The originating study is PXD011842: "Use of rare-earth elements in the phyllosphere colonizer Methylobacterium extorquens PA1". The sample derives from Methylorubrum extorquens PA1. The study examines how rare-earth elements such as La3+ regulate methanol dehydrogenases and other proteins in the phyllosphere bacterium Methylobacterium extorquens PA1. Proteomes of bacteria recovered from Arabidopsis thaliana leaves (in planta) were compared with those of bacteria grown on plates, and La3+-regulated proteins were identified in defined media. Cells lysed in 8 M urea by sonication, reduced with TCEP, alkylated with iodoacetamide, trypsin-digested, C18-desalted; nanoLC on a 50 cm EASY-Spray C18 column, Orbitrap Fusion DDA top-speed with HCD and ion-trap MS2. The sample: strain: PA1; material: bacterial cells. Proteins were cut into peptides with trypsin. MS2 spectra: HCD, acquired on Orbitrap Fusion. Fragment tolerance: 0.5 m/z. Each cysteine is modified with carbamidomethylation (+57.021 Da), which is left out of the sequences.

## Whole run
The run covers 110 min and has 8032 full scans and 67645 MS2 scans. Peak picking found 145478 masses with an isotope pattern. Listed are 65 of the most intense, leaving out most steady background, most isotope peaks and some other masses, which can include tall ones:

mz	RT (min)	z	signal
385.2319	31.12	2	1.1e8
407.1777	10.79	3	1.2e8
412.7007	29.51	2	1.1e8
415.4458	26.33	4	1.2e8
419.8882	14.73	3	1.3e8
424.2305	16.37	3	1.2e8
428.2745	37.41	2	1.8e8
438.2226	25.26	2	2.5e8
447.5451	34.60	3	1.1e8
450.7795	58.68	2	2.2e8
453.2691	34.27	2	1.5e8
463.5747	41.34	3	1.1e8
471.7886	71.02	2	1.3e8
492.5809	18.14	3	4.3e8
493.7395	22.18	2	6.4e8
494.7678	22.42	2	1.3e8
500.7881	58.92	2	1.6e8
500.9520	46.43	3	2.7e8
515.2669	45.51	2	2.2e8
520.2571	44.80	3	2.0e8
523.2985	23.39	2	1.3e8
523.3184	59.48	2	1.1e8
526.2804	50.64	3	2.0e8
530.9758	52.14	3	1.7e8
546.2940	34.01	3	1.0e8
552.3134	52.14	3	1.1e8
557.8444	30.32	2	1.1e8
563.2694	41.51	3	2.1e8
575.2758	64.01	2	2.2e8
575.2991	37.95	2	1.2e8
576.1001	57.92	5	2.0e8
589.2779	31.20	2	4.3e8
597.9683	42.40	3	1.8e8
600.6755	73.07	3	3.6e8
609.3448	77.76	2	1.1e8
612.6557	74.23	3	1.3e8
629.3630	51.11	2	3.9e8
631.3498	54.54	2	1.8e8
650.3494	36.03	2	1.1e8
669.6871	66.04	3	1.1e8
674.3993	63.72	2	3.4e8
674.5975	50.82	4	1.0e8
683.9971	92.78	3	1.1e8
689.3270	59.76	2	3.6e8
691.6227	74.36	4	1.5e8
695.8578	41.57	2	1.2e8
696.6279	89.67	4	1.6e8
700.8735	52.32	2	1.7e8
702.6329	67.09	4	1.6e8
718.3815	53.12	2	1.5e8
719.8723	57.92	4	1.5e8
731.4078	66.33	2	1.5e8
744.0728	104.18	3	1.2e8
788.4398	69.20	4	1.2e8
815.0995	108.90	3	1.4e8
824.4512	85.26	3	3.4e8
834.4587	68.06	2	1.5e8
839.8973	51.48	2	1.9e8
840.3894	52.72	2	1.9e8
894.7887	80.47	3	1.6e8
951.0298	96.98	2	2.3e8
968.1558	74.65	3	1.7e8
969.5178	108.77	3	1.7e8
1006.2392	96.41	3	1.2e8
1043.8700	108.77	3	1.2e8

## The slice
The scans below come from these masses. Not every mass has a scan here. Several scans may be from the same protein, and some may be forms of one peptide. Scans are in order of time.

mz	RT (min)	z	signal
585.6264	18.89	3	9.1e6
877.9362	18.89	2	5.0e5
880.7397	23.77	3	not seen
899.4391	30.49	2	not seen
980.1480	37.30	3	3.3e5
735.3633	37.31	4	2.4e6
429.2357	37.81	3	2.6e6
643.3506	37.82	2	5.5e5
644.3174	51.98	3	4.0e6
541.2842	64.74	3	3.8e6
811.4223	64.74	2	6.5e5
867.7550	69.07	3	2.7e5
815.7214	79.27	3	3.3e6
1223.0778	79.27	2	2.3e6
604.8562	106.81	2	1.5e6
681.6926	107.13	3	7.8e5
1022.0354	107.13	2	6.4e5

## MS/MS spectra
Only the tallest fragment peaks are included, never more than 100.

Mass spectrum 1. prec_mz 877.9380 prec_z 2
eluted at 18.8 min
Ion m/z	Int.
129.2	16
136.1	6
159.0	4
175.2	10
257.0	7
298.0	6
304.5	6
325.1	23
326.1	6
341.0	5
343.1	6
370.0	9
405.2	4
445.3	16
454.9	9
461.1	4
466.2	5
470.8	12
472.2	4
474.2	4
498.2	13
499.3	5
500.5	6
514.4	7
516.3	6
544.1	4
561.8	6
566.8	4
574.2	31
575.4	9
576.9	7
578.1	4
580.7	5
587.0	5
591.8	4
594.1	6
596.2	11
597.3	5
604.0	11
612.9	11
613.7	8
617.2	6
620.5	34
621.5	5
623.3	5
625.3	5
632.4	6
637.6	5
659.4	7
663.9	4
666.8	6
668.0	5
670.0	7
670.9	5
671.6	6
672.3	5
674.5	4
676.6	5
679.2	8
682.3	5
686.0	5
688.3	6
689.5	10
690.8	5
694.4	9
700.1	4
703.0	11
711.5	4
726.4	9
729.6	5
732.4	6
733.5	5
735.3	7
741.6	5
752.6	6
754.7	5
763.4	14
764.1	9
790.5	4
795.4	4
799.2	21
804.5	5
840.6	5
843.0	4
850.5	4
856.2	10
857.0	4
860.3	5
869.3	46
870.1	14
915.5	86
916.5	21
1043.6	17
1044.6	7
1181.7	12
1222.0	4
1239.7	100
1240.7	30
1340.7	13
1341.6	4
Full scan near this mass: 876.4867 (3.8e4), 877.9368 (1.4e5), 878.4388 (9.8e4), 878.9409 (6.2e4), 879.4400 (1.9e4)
Call: ASAGQTPVKPEDEAQAR (high)
Fragment matches:
* 175.2 = y1+ +R
* 445.3 = y4+ +AQA
* 574.2 = y5+ +E
* 689.5 = y6+ +D
* 915.5 = y8+ +PE
* 1043.6 = y9+ +K
* 1239.7 = y11+ +PV
* 620.5 = y11++
* 1340.7 = y12+ +T
* 763.4 = y14++ +GQ
* 799.2 = y15++ +A
* 159.0 = b2+ +AS
* 516.3 = b6+
* 840.6 = b9+ +PVK
* 1181.7 = b12+ +PED
* 672.3 = y6-NH3+
* 498.2 = b6-H2O+
* 596.2 = b7-NH3+
* 694.4 = b8-H2O+
* 869.3 = prec-H2O++
* 575.4 = y5+ isotope
* 597.3 = b7-NH3+ isotope
* 916.5 = y8+ isotope
* 1044.6 = y9+ isotope
* 1240.7 = y11+ isotope
* 1341.6 = y12+ isotope

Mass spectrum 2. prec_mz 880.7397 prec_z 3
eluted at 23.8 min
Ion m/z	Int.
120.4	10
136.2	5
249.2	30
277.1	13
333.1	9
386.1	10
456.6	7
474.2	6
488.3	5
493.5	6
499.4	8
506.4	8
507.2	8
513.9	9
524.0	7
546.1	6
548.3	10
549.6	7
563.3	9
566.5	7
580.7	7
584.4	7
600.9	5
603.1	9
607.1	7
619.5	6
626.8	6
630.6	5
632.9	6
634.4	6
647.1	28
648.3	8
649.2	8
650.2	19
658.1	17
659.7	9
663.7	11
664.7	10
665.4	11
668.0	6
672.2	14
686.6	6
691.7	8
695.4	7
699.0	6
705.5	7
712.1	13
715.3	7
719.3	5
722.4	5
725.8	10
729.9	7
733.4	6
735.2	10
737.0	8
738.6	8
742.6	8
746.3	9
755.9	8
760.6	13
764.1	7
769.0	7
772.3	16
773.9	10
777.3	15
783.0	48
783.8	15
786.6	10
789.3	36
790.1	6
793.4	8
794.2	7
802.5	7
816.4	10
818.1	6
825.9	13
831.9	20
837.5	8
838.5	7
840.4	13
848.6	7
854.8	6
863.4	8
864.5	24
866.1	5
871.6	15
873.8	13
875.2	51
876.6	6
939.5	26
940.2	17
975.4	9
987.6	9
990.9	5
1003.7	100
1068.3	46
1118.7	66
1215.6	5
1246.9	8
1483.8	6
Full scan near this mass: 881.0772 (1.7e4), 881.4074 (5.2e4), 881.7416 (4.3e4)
Call: FEQTEGADQGGESVKKDEAASTEAR (high)
Fragment matches:
* 563.3 = y5+
* 634.4 = y6+ +A
* 705.5 = y7+ +A
* 789.3 = y15++
* 818.1 = y16++ +G
* 939.5 = y18++ +DQ
* 975.4 = y19++ +A
* 1003.7 = y20++ +G
* 1068.3 = y21++ +E
* 1118.7 = y22++ +T
* 831.9 = y24+++ +EQ
* 277.1 = b2+ +FE
* 506.4 = b4+ +QT
* 816.4 = y8-H2O+
* 488.3 = b4-H2O+
* 659.7 = b13-H2O++
* 837.5 = b16-H2O++
* 249.2 = a2+
* 603.1 = b17+++ or y11++
* 746.3 = b7-NH3+ or y22+++

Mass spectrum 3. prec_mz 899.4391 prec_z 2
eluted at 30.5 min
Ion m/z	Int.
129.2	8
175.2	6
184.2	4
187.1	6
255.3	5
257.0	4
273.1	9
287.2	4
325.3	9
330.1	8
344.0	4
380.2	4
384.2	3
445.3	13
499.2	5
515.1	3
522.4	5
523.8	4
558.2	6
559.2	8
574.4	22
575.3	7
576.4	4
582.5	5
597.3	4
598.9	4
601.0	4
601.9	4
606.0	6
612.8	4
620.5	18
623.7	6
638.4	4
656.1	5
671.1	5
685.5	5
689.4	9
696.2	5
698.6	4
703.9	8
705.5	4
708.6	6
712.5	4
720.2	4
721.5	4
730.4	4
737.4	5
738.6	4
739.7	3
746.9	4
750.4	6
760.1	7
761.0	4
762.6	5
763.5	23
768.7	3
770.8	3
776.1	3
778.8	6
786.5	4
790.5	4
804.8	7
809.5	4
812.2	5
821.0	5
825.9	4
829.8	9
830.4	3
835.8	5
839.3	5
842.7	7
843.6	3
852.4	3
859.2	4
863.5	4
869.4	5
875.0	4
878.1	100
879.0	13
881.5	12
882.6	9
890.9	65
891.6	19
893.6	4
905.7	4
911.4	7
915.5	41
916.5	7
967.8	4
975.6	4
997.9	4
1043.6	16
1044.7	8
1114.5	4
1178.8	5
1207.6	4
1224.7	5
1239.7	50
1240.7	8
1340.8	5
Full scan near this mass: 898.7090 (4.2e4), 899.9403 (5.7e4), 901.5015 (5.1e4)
Relative to scan 1, the neutral mass is about 43.00 Da heavier. The peaks in common include scan 1's y5+, y6+, y8+, y9+, y11+, y11++, y12+ and y14++. Shifted by that mass: that scan's b6+ to 559.2, b12+ to 1224.7.
Call: (+43.01)-ASAGQTPVKPEDEAQAR (fairly high)
Fragment matches:
* 175.2 = y1+ +R
* 445.3 = y4+ +AQA
* 574.4 = y5+ +E
* 689.4 = y6+ +D
* 915.5 = y8+ +PE
* 1043.6 = y9+ +K
* 1239.7 = y11+ +PV
* 620.5 = y11++
* 1340.8 = y12+ +T
* 763.5 = y14++ +GQ
* 273.1 = b3+ +(+43.01)-ASA
* 330.1 = b4+ +G
* 559.2 = b6+ +QT
* 1224.7 = b12+
* 184.2 = b2-H2O+
* 638.4 = b7-H2O+
* 737.4 = b8-H2O+
* 1207.6 = b12-NH3+
* 890.9 = prec-H2O++
* 575.3 = y5+ isotope
* 916.5 = y8+ isotope
* 1044.7 = y9+ isotope
* 1240.7 = y11+ isotope

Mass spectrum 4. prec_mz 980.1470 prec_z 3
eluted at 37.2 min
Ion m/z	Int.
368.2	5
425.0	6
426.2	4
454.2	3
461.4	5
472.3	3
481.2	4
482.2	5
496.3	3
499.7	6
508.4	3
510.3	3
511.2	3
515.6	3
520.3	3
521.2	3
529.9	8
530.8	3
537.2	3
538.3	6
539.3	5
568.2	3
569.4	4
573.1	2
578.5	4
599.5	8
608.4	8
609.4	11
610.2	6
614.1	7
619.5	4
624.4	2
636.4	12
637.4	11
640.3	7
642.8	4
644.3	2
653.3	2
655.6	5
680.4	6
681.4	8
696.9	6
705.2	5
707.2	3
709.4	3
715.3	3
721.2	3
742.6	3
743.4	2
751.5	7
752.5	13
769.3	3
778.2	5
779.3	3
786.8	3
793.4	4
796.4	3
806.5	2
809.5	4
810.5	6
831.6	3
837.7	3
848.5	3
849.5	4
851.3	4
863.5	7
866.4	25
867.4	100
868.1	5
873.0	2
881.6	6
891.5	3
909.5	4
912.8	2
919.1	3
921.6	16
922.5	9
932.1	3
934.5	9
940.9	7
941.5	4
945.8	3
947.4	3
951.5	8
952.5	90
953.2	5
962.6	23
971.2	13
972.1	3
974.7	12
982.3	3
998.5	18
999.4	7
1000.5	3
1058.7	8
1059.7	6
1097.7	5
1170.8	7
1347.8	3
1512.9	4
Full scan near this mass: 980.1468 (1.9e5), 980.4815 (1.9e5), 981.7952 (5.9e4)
Call: VLRTEPPQHPATVGAGDDVPEGENPEAR (high)
Fragment matches:
* 472.3 = y4+
* 715.3 = y6+ +EN
* 998.5 = y9+ +PEG
* 1097.7 = y10+ +V
* 1512.9 = y15+
* 599.5 = b5+
* 793.4 = b7+ +PP
* 1058.7 = b9+ +QH
* 529.9 = b9++
* 971.2 = b19++
* 921.6 = b8+ or b18++
* 999.4 = y9+ isotope
* 1059.7 = b9+ isotope

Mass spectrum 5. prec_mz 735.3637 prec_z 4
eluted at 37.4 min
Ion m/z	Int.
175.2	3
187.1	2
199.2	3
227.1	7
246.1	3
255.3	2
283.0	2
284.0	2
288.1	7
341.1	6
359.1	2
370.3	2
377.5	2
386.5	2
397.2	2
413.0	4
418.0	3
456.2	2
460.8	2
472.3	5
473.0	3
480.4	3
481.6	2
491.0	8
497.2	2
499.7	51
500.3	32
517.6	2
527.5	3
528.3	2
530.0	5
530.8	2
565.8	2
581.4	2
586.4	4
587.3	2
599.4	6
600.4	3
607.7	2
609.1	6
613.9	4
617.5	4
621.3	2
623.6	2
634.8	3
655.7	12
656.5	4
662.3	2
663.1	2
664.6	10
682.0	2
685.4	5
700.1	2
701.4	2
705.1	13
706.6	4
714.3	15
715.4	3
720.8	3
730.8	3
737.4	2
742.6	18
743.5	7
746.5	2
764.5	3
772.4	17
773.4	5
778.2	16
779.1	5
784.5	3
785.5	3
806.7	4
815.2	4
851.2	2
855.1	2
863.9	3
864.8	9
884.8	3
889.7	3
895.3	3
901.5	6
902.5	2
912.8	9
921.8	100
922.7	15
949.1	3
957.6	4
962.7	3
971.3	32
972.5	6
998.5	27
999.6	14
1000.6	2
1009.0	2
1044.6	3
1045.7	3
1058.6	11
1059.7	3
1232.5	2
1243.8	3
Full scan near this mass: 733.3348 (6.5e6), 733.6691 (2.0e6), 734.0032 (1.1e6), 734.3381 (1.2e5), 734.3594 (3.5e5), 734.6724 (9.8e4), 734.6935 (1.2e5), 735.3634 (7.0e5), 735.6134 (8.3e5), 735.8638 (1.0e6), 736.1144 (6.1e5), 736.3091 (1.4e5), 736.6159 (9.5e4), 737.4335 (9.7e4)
Same neutral mass as scan 4, at another charge and at about the same time. The peaks in common include that scan's b5+, b9+, b19++, y4+ and y9+.
Call: VLRTEPPQHPATVGAGDDVPEGENPEAR (high)
Fragment matches:
* 175.2 = y1+ +R
* 246.1 = y2+ +A
* 472.3 = y4+ +PE
* 586.4 = y5+ +N
* 772.4 = y7+ +GE
* 901.5 = y8+ +E
* 998.5 = y9+ +P
* 499.7 = y9++
* 599.4 = b5+
* 1058.6 = b9+
* 613.9 = b11++ +PA
* 714.3 = b13++ +TV
* 742.6 = b14++ +G
* 778.2 = b15++ +A
* 921.8 = b18++ +GDD
* 971.3 = b19++ +V
* 705.1 = b13-H2O++
* 912.8 = b18-H2O++
* 664.6 = b12++ or y12++
* 600.4 = b5+ isotope
* 773.4 = y7+ isotope
* 902.5 = y8+ isotope
* 999.6 = y9+ isotope
* 1059.7 = b9+ isotope

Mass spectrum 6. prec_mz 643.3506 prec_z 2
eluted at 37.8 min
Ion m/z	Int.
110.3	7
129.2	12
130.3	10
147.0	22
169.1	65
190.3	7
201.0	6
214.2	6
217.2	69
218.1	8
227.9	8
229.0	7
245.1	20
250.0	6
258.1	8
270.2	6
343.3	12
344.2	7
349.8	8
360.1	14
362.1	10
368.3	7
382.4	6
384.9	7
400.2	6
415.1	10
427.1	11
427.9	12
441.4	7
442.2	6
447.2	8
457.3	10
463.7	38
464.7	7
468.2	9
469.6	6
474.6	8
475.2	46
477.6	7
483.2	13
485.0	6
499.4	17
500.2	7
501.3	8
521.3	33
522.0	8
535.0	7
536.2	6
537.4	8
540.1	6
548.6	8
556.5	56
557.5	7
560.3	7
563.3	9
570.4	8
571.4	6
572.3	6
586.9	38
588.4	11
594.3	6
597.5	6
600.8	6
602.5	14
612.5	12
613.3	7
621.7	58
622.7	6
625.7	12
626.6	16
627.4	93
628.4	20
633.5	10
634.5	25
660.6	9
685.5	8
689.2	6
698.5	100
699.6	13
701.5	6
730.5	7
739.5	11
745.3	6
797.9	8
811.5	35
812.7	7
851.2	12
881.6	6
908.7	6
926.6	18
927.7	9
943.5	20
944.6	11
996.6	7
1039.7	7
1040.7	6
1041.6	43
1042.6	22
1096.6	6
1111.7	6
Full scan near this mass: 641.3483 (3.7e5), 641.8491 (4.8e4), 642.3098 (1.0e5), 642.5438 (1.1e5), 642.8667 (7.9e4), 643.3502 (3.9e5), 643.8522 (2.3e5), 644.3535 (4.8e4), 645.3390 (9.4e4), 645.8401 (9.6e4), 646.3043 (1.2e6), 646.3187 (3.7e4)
Call: LMDDLAAGRPVK (high)
Fragment matches:
* 147.0 = y1+ +K
* 343.3 = y3+ +PV
* 499.4 = y4+ +R
* 556.5 = y5+ +G
* 627.4 = y6+ +A
* 698.5 = y7+ +A
* 349.8 = y7++
* 811.5 = y8+ +L
* 926.6 = y9+ +D
* 463.7 = y9++
* 1041.6 = y10+ +D
* 586.9 = y11++ +M
* 245.1 = b2+ +LM
* 360.1 = b3+ +D
* 475.2 = b4+ +D
* 588.4 = b5+ +L
* 730.5 = b7+ +AA
* 943.5 = b9+ +GR
* 129.2 = y1-H2O+
* 457.3 = b4-H2O+
* 217.2 = a2+
* 447.2 = a4+
* 560.3 = a5+
* 1111.7 = a11+
* 570.4 = b5-H2O+ or b11++
* 634.5 = prec-H2O++
* 500.2 = y4+ isotope
* 557.5 = y5+ isotope
* 628.4 = y6+ isotope
* 699.6 = y7+ isotope
* 812.7 = y8+ isotope
* 927.7 = y9+ isotope
* 944.6 = b9+ isotope
* 1042.6 = y10+ isotope

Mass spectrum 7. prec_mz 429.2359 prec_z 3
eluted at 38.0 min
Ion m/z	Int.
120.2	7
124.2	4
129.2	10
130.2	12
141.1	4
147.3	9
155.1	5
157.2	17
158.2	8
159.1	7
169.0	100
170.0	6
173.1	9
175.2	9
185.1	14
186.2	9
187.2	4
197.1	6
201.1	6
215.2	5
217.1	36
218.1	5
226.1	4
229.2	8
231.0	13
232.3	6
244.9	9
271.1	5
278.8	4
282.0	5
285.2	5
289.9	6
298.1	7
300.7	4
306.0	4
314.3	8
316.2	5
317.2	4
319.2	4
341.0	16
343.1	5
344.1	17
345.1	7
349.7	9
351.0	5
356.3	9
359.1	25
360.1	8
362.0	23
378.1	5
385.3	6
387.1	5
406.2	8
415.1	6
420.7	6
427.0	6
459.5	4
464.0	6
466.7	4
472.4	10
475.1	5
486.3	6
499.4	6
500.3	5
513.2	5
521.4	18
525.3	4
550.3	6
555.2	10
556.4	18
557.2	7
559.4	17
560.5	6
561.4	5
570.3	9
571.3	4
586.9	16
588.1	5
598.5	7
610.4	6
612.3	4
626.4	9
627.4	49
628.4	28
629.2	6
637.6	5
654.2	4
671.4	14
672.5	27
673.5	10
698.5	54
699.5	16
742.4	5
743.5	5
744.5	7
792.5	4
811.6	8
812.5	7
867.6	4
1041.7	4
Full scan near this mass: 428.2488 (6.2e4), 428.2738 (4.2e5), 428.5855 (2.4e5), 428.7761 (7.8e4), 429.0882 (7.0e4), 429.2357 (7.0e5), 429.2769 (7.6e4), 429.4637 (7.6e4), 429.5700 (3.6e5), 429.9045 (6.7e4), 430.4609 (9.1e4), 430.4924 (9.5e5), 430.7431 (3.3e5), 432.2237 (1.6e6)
The same neutral mass as scan 6, at another charge and at about the same time. Shared peaks include that scan's y4+, y5+, y6+, y7+, y7++, y8+, y10+ and y11++.
Call: LMDDLAAGRPVK (high)
Fragment matches:
* 147.3 = y1+ +K
* 499.4 = y4+ +RPV
* 556.4 = y5+ +G
* 627.4 = y6+ +A
* 314.3 = y6++
* 698.5 = y7+ +A
* 349.7 = y7++
* 811.6 = y8+ +L
* 406.2 = y8++
* 1041.7 = y10+ +DD
* 586.9 = y11++ +M
* 472.4 = b9++
* 129.2 = y1-H2O+
* 130.2 = y1-NH3+
* 217.1 = a2+
* 570.3 = b11++ or b5-H2O+
* 699.5 = y7+ isotope

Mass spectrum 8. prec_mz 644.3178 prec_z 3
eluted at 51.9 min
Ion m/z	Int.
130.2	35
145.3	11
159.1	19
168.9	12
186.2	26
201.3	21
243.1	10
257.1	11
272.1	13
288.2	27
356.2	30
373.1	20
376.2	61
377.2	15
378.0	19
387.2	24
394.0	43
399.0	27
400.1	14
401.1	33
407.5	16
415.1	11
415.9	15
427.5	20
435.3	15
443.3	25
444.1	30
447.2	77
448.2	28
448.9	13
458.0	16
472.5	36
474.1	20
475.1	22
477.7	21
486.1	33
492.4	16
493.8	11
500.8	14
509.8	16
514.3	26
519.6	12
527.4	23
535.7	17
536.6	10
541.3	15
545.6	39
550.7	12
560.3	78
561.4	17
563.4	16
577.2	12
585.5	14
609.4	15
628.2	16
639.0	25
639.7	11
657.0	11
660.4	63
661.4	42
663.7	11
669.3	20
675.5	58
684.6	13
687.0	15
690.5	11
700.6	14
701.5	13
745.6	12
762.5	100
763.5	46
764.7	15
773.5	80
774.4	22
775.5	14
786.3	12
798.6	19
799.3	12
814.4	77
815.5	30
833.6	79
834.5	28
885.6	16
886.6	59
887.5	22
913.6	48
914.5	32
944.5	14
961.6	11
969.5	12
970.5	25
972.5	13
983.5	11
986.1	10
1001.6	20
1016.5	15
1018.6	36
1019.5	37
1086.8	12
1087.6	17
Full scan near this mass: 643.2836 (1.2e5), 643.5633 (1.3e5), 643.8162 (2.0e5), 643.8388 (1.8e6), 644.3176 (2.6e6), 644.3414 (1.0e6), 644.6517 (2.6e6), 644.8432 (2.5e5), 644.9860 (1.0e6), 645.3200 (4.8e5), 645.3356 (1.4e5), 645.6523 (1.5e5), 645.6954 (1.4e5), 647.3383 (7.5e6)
Call: IDRENWVGQASDLAGSRG (high)
Fragment matches:
* 376.2 = y4+
* 447.2 = y5+ +A
* 560.3 = y6+ +L
* 675.5 = y7+ +D
* 762.5 = y8+ +S
* 833.6 = y9+ +A
* 961.6 = y10+ +Q
* 1018.6 = y11+ +G
* 509.8 = y11++
* 514.3 = b4+
* 814.4 = b6+ +NW
* 913.6 = b7+ +V
* 970.5 = b8+ +G
* 486.1 = b8++
* 585.5 = b10++ +QA
* 201.3 = a2+
* 159.1 = imm(W)
* 377.2 = y4+ isotope
* 448.2 = y5+ isotope
* 561.4 = y6+ isotope
* 763.5 = y8+ isotope
* 815.5 = b6+ isotope
* 834.5 = y9+ isotope
* 914.5 = b7+ isotope

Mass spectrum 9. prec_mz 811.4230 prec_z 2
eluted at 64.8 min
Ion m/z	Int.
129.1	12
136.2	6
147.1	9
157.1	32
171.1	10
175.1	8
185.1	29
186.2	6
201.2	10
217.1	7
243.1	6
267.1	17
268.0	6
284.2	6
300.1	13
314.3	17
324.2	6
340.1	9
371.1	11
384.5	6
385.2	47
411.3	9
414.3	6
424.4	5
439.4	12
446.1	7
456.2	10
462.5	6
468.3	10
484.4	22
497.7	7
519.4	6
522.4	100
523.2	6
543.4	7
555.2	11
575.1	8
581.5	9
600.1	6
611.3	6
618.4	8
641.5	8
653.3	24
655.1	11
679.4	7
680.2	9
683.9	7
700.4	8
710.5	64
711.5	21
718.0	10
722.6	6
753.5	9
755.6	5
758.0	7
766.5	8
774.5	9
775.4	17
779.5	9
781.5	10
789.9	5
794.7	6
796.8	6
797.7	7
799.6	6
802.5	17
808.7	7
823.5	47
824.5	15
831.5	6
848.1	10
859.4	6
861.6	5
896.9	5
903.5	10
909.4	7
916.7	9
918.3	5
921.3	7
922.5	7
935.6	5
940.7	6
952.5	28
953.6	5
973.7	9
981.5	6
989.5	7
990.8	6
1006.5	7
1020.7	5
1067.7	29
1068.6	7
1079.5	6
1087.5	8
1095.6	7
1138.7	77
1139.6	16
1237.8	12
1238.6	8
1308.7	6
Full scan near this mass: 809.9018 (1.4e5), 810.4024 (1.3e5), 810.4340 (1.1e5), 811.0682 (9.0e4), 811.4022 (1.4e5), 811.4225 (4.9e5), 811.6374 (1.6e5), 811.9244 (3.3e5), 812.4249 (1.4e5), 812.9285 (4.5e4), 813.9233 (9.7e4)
Call: AIEAVADELGMPHIR (high)
Fragment matches:
* 175.1 = y1+ +R
* 522.4 = y4+ +PHI
* 653.3 = y5+ +M
* 710.5 = y6+ +G
* 823.5 = y7+ +L
* 952.5 = y8+ +E
* 1067.7 = y9+ +D
* 1138.7 = y10+ +A
* 1237.8 = y11+ +V
* 1308.7 = y12+ +A
* 655.1 = y12++
* 185.1 = b2+ +AI
* 314.3 = b3+ +E
* 385.2 = b4+ +A
* 484.4 = b5+ +V
* 555.2 = b6+ +A
* 799.6 = b8+ +DE
* 935.6 = y8-NH3+
* 781.5 = b8-H2O+
* 456.2 = a5+
* 157.1 = a2+ or y1-H2O+
* 802.5 = prec-H2O++
* 523.2 = y4+ isotope
* 711.5 = y6+ isotope
* 824.5 = y7+ isotope
* 953.6 = y8+ isotope
* 1068.6 = y9+ isotope
* 1139.6 = y10+ isotope
* 1238.6 = y11+ isotope

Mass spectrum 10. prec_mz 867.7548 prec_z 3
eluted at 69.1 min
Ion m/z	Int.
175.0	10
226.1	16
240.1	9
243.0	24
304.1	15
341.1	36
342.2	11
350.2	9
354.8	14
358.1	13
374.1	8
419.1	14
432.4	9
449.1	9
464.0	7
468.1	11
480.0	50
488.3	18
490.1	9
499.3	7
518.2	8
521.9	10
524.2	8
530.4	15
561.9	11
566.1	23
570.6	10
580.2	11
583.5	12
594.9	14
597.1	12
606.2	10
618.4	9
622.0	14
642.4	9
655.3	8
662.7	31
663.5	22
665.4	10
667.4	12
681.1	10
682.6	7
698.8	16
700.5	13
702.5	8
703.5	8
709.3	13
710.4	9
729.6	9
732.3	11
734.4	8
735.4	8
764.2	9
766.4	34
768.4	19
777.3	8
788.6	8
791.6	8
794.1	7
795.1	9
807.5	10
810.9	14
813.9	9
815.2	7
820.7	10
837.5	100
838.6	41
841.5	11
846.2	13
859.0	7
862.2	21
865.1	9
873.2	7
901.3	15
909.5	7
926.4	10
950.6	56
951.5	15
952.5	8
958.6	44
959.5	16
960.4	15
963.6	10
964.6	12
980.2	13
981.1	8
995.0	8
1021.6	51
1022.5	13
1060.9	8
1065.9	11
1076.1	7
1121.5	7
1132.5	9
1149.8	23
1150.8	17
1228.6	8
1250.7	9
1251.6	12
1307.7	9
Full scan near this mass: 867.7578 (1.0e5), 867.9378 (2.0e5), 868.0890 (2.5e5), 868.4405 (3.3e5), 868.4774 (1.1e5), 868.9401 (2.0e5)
Call: RLAPAAEQPQDFAFTPENADWAR (high)
Fragment matches:
* 175.0 = y1+ +R
* 432.4 = y3+ +WA
* 618.4 = y5+ +AD
* 732.3 = y6+ +N
* 958.6 = y8+ +PE
* 480.0 = y8++
* 341.1 = b3+ +RLA
* 709.3 = b7+
* 837.5 = b8+ +Q
* 468.1 = b9++ +P
* 662.7 = b12++ +QDF
* 530.4 = y9++ or y4-NH3+
* 838.6 = b8+ isotope
* 959.5 = y8+ isotope

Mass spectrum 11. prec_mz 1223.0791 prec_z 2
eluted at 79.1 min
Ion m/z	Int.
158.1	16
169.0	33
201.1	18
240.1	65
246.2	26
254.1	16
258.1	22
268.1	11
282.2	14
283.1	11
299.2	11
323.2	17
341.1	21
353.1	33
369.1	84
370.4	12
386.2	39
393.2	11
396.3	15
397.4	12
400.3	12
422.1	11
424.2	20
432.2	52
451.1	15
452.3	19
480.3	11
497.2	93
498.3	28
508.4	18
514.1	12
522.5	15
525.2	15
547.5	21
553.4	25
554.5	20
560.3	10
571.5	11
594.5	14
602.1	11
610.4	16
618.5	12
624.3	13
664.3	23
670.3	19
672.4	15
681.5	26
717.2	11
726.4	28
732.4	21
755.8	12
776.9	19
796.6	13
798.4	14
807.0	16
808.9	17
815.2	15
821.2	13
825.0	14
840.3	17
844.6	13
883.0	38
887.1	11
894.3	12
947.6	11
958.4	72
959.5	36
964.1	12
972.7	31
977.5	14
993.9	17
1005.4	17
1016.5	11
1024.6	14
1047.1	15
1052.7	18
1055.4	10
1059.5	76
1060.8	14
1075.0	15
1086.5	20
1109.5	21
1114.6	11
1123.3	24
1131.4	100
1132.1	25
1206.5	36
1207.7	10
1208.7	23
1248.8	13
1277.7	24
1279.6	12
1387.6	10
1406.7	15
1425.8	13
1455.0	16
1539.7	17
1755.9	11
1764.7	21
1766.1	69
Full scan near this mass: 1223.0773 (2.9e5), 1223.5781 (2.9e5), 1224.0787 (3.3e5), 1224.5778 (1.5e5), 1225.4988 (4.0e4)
Compared with scan 10, the neutral mass is about 156.10 Da lighter. Recurring here: scan 10's y3+, y6+ and y8+. Shifted by that mass: scan 10's b7+ to 553.4 (b6+ here), b8+ to 681.5 (b7+ here).
Call: LAPAAEQPQDFAFTPENADWAR (high)
Fragment matches:
* 246.2 = y2+ +AR
* 432.2 = y3+ +W
* 732.4 = y6+ +NAD
* 958.4 = y8+ +PE
* 1059.5 = y9+ +T
* 1206.5 = y10+ +F
* 1277.7 = y11+ +A
* 1539.7 = y13+ +DF
* 883.0 = y15++ +PQ
* 1047.1 = y18++ +AEQ
* 1131.4 = y20++ +PA
* 282.2 = b3+ +LAP
* 353.1 = b4+ +A
* 424.2 = b5+ +A
* 553.4 = b6+ +E
* 681.5 = b7+ +Q
* 158.1 = y1-NH3+
* 1406.7 = y12-H2O+
* 664.3 = b7-NH3+
* 254.1 = a3+
* 396.3 = a5+
* 959.5 = y8+ isotope
* 1207.7 = y10+ isotope

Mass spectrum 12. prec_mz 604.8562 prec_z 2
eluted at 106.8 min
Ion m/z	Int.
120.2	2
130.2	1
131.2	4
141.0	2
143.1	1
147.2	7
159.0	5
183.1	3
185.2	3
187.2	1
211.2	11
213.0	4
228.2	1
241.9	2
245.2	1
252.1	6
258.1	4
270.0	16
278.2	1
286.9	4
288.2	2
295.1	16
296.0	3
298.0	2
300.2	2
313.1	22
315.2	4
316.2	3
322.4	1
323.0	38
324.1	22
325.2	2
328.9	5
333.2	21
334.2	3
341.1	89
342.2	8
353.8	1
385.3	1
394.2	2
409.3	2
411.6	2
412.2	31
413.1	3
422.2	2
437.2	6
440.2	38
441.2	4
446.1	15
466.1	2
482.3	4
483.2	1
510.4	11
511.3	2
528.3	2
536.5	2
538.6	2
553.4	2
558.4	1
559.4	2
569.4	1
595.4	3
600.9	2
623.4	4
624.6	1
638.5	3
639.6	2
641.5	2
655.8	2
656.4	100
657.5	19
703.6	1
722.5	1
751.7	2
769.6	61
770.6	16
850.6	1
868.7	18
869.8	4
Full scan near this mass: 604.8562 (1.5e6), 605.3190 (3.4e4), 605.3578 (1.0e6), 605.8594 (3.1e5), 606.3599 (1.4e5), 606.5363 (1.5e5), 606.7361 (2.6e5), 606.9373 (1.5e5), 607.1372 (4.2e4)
Call: (-17.03)-QASAVIPLLWK (high)
Fragment matches:
* 147.2 = y1+ +K
* 333.2 = y2+ +W
* 446.1 = y3+ +L
* 559.4 = y4+ +L
* 656.4 = y5+ +P
* 328.9 = y5++
* 769.6 = y6+ +I
* 868.7 = y7+ +V
* 183.1 = b2+ +(-17.03)-QA
* 270.0 = b3+ +S
* 341.1 = b4+ +A
* 440.2 = b5+ +V
* 315.2 = y2-H2O+
* 252.1 = b3-H2O+
* 323.0 = b4-H2O+
* 422.2 = b5-H2O+
* 313.1 = a4+
* 159.0 = imm(W)
* 441.2 = b5+ isotope
* 657.5 = y5+ isotope
* 770.6 = y6+ isotope
* 869.8 = y7+ isotope

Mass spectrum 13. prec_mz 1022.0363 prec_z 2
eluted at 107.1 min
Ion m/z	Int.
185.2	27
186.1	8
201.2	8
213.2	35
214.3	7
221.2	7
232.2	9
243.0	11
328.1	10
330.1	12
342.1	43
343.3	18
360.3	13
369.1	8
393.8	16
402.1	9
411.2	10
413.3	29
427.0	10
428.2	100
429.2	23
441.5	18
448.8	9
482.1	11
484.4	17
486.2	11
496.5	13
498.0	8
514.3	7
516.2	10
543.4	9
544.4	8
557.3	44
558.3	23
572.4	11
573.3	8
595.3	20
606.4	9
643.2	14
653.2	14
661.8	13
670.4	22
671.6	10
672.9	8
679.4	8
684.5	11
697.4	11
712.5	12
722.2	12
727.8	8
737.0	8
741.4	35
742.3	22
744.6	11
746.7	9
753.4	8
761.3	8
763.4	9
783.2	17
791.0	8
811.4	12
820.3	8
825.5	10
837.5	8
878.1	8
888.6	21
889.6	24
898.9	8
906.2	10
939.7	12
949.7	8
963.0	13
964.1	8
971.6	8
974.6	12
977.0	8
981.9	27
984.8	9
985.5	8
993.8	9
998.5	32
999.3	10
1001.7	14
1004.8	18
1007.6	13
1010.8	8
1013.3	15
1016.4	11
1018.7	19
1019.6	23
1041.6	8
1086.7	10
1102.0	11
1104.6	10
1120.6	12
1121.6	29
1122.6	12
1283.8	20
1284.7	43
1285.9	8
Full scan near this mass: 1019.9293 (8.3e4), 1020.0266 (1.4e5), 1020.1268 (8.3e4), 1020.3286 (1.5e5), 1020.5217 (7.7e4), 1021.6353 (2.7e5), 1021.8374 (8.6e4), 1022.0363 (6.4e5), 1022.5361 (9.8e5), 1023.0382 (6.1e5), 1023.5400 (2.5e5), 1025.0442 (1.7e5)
Call: VLEVATFYTMFALEPVGR (high)
Fragment matches:
* 232.2 = y2+ +GR
* 428.2 = y4+ +PV
* 557.3 = y5+ +E
* 670.4 = y6+ +L
* 741.4 = y7+ +A
* 888.6 = y8+ +F
* 1019.6 = y9+ +M
* 1120.6 = y10+ +T
* 1283.8 = y11+ +Y
* 213.2 = b2+ +VL
* 342.1 = b3+ +E
* 441.5 = b4+ +V
* 595.3 = b6-H2O+
* 1284.7 = b11-H2O+
* 185.2 = a2+
* 413.3 = a4+
* 484.4 = a5+
* 1013.3 = prec-H2O++
* 429.2 = y4+ isotope
* 671.6 = y6+ isotope
* 742.3 = y7+ isotope

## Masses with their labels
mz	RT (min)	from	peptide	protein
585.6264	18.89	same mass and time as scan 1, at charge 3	ASAGQTPVKPEDEAQAR	NADH-quinone oxidoreductase, E subunit (B7KQ62)
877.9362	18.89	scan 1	ASAGQTPVKPEDEAQAR	NADH-quinone oxidoreductase, E subunit (B7KQ62)
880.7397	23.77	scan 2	FEQTEGADQGGESVKKDEAASTEAR	NADH-quinone oxidoreductase, E subunit (B7KQ62)
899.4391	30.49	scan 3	(+43.01)-ASAGQTPVKPEDEAQAR	NADH-quinone oxidoreductase, E subunit (B7KQ62)
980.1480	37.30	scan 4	VLRTEPPQHPATVGAGDDVPEGENPEAR	NADH-quinone oxidoreductase, E subunit (B7KQ62)
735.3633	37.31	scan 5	VLRTEPPQHPATVGAGDDVPEGENPEAR	NADH-quinone oxidoreductase, E subunit (B7KQ62)
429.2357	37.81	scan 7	LMDDLAAGRPVK	NADH-quinone oxidoreductase, E subunit (B7KQ62)
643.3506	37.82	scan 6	LMDDLAAGRPVK	NADH-quinone oxidoreductase, E subunit (B7KQ62)
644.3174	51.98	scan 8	IDRENWVGQASDLAGSRG	NADH-quinone oxidoreductase, E subunit (B7KQ62)
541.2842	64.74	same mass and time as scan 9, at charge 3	AIEAVADELGMPHIR	NADH-quinone oxidoreductase, E subunit (B7KQ62)
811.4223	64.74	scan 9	AIEAVADELGMPHIR	NADH-quinone oxidoreductase, E subunit (B7KQ62)
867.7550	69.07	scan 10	RLAPAAEQPQDFAFTPENADWAR	NADH-quinone oxidoreductase, E subunit (B7KQ62)
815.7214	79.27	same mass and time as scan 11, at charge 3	LAPAAEQPQDFAFTPENADWAR	NADH-quinone oxidoreductase, E subunit (B7KQ62)
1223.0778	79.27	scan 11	LAPAAEQPQDFAFTPENADWAR	NADH-quinone oxidoreductase, E subunit (B7KQ62)
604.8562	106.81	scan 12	(-17.03)-QASAVIPLLWK	NADH-quinone oxidoreductase, E subunit (B7KQ62)
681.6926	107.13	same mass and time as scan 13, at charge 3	VLEVATFYTMFALEPVGR	NADH-quinone oxidoreductase, E subunit (B7KQ62)
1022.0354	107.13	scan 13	VLEVATFYTMFALEPVGR	NADH-quinone oxidoreductase, E subunit (B7KQ62)

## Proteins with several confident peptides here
- Scans 1, 2, 3, 4, 5, 6, 7, 8, 9, 10, 11, 12 and 13: 10 peptides of NADH-quinone oxidoreductase, E subunit (Mchl_1210, B7KQ62, Methylorubrum extorquens). These scans cover residues 5-27, 38-48, 61-93, 167-178, 215-239, 267-283, 300-327 and 395-412 of its 412 residues.